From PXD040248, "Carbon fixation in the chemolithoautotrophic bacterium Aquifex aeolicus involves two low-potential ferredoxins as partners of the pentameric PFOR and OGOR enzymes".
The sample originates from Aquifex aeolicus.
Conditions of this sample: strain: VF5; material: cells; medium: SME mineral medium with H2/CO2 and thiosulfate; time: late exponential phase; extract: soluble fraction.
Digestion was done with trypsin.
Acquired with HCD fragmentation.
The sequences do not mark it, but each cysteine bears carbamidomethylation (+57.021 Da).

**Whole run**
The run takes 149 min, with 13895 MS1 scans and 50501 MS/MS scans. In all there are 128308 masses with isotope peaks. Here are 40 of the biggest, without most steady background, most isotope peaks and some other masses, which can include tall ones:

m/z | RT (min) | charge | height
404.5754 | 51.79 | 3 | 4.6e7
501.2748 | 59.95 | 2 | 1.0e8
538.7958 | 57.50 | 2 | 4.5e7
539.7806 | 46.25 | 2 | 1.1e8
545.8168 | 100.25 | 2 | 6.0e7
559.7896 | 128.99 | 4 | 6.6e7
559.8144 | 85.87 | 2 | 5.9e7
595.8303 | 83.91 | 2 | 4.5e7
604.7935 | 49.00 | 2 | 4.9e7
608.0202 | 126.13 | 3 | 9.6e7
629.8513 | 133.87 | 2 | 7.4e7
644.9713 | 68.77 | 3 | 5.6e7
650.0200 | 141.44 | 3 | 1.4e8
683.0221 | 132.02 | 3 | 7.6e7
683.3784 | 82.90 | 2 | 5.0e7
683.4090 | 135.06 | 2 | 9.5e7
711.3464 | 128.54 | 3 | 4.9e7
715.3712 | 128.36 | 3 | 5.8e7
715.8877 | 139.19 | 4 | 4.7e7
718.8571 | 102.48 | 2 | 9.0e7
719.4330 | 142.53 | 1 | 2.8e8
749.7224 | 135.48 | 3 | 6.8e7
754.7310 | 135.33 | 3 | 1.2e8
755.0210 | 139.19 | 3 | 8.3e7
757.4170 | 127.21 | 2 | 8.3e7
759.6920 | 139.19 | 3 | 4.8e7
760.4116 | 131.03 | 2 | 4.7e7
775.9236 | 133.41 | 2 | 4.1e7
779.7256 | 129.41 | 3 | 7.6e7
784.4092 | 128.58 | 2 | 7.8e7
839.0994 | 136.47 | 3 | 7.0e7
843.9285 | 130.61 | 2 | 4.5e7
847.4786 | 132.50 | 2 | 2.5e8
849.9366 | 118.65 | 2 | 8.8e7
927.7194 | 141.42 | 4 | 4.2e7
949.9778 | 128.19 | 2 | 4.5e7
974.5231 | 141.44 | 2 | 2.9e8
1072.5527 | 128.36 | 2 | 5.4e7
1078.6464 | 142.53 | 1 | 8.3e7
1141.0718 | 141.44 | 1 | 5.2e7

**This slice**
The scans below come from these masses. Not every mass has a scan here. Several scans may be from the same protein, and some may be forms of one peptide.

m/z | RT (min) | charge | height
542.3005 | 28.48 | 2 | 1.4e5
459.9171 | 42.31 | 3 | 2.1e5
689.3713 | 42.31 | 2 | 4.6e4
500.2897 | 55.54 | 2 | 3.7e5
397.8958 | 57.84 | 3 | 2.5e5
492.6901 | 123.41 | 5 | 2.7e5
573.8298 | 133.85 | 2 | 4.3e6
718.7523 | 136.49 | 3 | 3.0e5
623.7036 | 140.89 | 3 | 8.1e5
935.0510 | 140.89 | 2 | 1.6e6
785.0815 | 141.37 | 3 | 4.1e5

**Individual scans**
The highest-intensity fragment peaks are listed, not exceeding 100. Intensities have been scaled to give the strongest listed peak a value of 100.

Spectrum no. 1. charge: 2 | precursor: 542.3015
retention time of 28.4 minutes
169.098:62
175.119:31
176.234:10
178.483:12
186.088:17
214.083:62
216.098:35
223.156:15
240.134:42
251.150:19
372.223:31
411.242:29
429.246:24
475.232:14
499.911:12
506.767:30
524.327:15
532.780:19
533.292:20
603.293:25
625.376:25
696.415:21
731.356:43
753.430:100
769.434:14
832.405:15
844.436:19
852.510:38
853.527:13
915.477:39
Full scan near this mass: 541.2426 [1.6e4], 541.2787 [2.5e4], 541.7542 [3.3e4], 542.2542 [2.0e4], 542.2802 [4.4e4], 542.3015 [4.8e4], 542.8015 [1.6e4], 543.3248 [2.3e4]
Proposed peptide: unidentified

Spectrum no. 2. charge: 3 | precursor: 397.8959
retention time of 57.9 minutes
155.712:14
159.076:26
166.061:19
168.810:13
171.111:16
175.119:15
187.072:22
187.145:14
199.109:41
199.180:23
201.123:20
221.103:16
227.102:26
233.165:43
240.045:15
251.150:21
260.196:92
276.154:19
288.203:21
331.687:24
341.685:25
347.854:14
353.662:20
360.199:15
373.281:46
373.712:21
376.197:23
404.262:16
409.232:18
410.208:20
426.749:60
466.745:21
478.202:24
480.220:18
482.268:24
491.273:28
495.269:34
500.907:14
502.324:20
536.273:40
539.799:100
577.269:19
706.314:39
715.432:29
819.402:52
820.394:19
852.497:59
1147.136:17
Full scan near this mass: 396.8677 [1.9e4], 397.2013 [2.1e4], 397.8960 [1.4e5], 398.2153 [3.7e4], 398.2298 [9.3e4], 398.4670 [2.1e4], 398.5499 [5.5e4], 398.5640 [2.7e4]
Proposed peptide: LPEHNVEILK [99%]
Source protein: Dihydropteroate synthase (folP, O67448)
Fragment ions:
539.799 y9 2+
260.196 y2
426.749 y7 2+
852.497 y7
819.402 b7
373.281 y3
199.109 int. PE-CO
706.314 int. PEHNVE
715.432 y6
491.273 y8 2+
227.102 int. PE
478.202 int. PEHN
482.268 y8-H2O 2+
466.745 b8 2+
502.324 y4
410.208 b7 2+
480.220 int. EHNV
360.199 y9 3+
187.145 y3 2+

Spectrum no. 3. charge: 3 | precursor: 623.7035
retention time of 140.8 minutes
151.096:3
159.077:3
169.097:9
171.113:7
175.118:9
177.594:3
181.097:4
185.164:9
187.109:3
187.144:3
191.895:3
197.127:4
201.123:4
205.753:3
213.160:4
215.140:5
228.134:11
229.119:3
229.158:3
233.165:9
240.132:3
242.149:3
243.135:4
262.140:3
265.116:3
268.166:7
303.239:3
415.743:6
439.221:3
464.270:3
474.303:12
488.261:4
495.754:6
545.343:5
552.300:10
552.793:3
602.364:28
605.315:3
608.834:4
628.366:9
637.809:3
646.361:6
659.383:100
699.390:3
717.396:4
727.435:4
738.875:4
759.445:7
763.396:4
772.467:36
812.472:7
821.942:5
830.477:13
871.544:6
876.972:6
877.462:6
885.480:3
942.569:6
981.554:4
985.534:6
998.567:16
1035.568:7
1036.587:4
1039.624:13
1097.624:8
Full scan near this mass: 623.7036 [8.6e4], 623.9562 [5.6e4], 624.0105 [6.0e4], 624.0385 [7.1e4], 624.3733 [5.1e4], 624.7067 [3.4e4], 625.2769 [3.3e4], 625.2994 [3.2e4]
Proposed peptide: LFGSLGALAPAVLGGASIVR [99%]
Source protein: Dihydropteroate synthase (folP, O67448)
Fragment ions:
659.383 y7
772.467 y8
602.364 y6
998.567 b11
1039.624 y11
830.477 b9
474.303 y4
228.134 int. LGG
185.164 int. VL-CO
169.097 int. AP
175.118 y1
233.165 a2
1097.624 b12
759.445 b8
812.472 b9-H2O
171.113 int. LG
268.166 int. PAV
646.361 b7
871.544 y9
942.569 y10
545.343 y5
213.160 int. VL
201.123 int. SL
240.132 int. APA
242.149 int. LGA
159.077 int. AS

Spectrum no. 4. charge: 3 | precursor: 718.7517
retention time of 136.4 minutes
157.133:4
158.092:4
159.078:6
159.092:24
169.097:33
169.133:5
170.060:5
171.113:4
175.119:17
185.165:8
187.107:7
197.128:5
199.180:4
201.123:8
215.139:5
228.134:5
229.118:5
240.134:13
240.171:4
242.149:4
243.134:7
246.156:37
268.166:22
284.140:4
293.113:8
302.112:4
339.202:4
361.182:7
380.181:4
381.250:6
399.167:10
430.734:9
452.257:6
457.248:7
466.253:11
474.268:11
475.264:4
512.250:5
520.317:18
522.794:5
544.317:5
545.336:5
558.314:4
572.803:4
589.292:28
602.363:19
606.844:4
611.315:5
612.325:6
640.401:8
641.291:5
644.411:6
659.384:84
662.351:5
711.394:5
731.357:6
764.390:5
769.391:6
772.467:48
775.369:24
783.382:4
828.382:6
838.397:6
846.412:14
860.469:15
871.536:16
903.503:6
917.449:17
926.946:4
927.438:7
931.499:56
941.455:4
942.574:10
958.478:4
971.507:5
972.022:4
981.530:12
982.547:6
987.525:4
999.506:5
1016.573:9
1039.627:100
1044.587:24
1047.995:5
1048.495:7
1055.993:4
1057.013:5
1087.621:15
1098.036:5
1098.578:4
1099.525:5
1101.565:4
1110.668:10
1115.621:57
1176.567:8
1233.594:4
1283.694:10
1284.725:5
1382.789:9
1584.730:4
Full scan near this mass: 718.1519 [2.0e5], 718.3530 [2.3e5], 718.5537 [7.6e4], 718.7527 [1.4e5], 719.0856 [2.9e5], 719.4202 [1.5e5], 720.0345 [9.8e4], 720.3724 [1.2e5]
Against scan 3, the neutral mass is about 285.14 Da heavier. Shared peaks include scan 3's y1, y5, y6, y7, y8, y9, y10 and y11. Shifted by that mass: that scan's b7 to 931.499 (b9 here), b8 to 1044.587 (b10 here), b9 to 1115.621 (b11 here), b12 to 1382.789 (b14 here).
Proposed peptide: ERLFGSLGALAPAVLGGASIVR [98%]
Source protein: Dihydropteroate synthase (folP, O67448)
Fragment ions:
1039.627 y11
659.384 y7
1115.621 b11
931.499 b9
772.467 y8
169.097 int. AP
1044.587 b10
268.166 int. PAV
602.363 y6
520.317 y11 2+
175.119 y1
871.536 y9
1087.621 a11
860.469 b8
240.134 int. APA
466.253 b9 2+
1110.668 y12
942.574 y10
430.734 b8 2+
1382.789 b14
201.123 int. SL
457.248 b9-H2O 2+
159.078 int. AS
903.503 a9
381.250 int. PAVL
228.134 int. LGG
522.794 b10 2+
545.336 y5
171.113 int. LG
242.149 int. LGA
606.844 b12 2+
558.314 b11 2+
158.092 y1-NH3
339.202 int. APAV

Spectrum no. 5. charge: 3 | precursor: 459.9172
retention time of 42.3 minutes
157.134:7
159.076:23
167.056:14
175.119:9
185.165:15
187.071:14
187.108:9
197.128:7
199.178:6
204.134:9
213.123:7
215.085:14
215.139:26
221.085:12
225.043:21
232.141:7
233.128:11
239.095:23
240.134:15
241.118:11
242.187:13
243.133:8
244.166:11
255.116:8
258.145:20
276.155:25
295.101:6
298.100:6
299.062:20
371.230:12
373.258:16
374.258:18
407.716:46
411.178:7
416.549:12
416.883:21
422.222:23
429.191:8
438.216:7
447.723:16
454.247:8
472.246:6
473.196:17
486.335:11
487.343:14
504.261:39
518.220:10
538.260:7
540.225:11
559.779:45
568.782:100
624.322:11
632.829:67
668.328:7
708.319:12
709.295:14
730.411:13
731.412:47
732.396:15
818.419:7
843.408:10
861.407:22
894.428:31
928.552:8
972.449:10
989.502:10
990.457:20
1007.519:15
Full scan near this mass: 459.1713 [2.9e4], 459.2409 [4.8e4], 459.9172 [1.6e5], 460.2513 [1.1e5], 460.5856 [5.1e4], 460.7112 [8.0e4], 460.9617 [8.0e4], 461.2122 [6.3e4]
Proposed peptide: LKELGFREEEK [99%]
Source protein: Dihydropteroate synthase (folP, O67448)
Fragment ions:
568.782 y9 2+
632.829 y10 2+
559.779 y9-H2O 2+
504.261 y8 2+
894.428 y7
276.155 y2
422.222 y10 3+
258.145 y2-H2O
447.723 y7 2+
1007.519 y8
242.187 b2
371.230 b3
624.322 y10-NH3 2+
989.502 y8-H2O
454.247 p-NH3 3+

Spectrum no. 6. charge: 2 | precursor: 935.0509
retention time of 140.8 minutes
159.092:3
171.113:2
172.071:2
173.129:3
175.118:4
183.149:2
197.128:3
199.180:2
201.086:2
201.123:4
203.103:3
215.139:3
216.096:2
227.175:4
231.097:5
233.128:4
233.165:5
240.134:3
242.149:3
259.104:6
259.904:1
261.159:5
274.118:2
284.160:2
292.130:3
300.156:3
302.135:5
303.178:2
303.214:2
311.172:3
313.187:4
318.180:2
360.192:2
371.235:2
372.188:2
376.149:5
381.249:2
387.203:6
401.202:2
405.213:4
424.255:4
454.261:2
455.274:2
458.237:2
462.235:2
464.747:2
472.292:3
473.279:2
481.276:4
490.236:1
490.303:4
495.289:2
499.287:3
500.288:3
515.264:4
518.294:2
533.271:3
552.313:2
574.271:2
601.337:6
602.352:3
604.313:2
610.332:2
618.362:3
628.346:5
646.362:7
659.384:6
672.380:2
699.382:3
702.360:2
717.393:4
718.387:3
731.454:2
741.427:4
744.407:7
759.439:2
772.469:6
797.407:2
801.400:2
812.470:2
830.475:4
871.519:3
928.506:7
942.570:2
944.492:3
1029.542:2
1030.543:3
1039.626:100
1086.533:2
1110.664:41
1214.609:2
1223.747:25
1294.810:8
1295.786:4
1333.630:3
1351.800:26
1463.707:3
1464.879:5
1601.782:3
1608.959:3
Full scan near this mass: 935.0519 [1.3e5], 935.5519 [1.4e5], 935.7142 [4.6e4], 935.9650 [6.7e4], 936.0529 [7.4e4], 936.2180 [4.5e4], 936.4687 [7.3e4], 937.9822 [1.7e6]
The same neutral mass as scan 3, at another charge and at about the same time. Recurring here: scan 3's b8, b9, y1, y6, y7, y8, y10 and y11.
Proposed peptide: LFGSLGALAPAVLGGASIVR [99%]
Source protein: Dihydropteroate synthase (folP, O67448)
Fragment ions:
1039.626 y11
1110.664 y12
1351.800 y15
1223.747 y13
646.362 b7
387.203 b4-H2O
659.384 y7
772.469 y8
1464.879 y16
261.159 b2
628.346 b7-H2O
233.165 a2
490.303 a5
201.123 int. SL
313.187 int. GALA
741.427 b8-H2O
405.213 b4
830.475 b9
175.118 y1
1608.959 y18
173.129 int. SL-CO
242.149 int. LGA
500.288 b5-H2O
618.362 a7
240.134 int. APA
292.130 int. FGS
602.352 y6
871.519 y9
381.249 int. PAVL
759.439 b8
318.180 b3
942.570 y10
495.289 int. PAVLGG
216.096 int. GAS
812.470 b9-H2O
171.113 int. LG
518.294 b5
274.118 int. FGS-H2O

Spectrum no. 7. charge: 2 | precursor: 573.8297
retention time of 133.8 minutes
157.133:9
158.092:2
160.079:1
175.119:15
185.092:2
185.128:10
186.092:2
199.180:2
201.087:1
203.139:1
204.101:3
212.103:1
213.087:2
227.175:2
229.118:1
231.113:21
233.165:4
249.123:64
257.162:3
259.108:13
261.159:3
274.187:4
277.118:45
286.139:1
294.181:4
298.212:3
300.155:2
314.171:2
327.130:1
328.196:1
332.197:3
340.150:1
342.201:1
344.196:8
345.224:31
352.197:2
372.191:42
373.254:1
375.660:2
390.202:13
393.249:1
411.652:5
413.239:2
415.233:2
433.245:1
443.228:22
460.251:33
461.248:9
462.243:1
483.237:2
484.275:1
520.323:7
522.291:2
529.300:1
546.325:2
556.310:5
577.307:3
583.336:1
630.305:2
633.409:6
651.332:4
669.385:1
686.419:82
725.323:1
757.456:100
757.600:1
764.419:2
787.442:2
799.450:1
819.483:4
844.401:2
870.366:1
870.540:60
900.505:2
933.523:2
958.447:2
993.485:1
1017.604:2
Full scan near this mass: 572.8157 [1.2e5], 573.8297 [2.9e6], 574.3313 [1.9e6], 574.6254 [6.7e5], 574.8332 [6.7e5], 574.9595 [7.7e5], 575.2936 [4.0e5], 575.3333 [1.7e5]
Proposed peptide: EFLALLDAVR [99%]
Source protein: Dihydropteroate synthase (folP, O67448)
Fragment ions:
757.456 y7
686.419 y6
249.123 a2
870.540 y8
277.118 b2
372.191 b3-H2O
460.251 y4
345.224 y3
443.228 b4-H2O
175.119 y1
390.202 b3
259.108 b2-H2O
185.128 int. LA
157.133 int. LA-CO
556.310 b5-H2O
233.165 int. FL-CO
274.187 y2
298.212 int. LAL
332.197 int. FLA
261.159 int. FL
257.162 y2-NH3
199.180 int. LL-CO
413.239 int. ALLD
227.175 int. LL
1017.604 y9
300.155 int. LDA
158.092 y1-NH3
328.196 y3-NH3
286.139 int. DAV
229.118 int. LD
342.201 int. LLD
Looks chimeric with: MTLHFVDNLEEVFK [z=3] - y2 294.181, y3 393.249, b4 483.237, y4 522.291, b5 630.305, y5 651.332, y6 764.419, b7 844.401, b8 958.447, y8 993.485

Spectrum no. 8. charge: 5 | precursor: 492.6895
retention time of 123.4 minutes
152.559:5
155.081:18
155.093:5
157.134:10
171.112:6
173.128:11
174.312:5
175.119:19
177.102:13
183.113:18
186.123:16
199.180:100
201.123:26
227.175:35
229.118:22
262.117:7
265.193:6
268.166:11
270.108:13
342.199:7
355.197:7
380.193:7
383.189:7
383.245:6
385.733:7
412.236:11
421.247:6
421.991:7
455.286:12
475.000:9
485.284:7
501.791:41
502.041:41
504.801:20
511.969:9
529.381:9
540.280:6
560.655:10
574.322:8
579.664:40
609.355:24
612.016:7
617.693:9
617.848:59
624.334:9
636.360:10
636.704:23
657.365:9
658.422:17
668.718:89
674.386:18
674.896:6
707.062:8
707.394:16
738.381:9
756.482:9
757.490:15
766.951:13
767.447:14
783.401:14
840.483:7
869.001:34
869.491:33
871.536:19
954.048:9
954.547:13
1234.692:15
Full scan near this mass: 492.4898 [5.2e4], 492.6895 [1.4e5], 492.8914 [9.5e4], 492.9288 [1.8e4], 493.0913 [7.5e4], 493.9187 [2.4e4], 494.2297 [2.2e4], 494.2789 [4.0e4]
Proposed peptide: IILDPGIGFGKLPEHNVEILKR as its M+1 isotope [99%]
Source protein: Dihydropteroate synthase (folP, O67448)
Fragment ions:
199.180 a2
668.718 y18 3+
617.848 y10 2+
579.664 y15 3+
227.175 b2
869.001 y15 2+
201.123 int. LD-CO
609.355 b6
229.118 int. LD
504.801 y8 2+
871.536 y7
175.119 y1
674.386 y11 2+
155.081 int. PG
658.422 y5
186.123 int. GK
707.394 y19 3+ iso1
1234.692 y10
757.490 y6
767.447 y13 2+ iso1
270.108 int. DPG
766.951 y13 2+
954.547 y17 2+ iso1
455.286 b4
268.166 int. PGI
412.236 y10 3+
560.655 y14 3+
636.360 y17 3+
529.381 y4
954.048 y17 2+
707.062 y19 3+
342.199 int. ILD
262.117 int. GFG
840.483 y14 2+
265.193 y4 2+
171.112 int. GI

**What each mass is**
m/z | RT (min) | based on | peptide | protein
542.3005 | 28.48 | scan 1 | no label | -
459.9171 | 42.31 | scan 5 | LKELGFREEEK | folP
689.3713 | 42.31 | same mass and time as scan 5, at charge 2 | LKELGFREEEK | folP
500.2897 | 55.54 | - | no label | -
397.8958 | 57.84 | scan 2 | LPEHNVEILK | folP
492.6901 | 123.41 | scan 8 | IILDPGIGFGKLPEHNVEILKR as its M+1 isotope | folP
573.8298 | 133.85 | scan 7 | EFLALLDAVR | folP
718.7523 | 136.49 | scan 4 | ERLFGSLGALAPAVLGGASIVR | folP
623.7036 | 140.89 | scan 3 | LFGSLGALAPAVLGGASIVR | folP
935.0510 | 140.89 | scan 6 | LFGSLGALAPAVLGGASIVR | folP
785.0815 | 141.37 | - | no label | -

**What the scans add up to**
- Scans 2, 3, 4, 5, 6, 7 and 8: 6 peptides of Dihydropteroate synthase (folP, O67448). These scans cover residues 286-318, 355-376 and 385-394 of its 399 residues.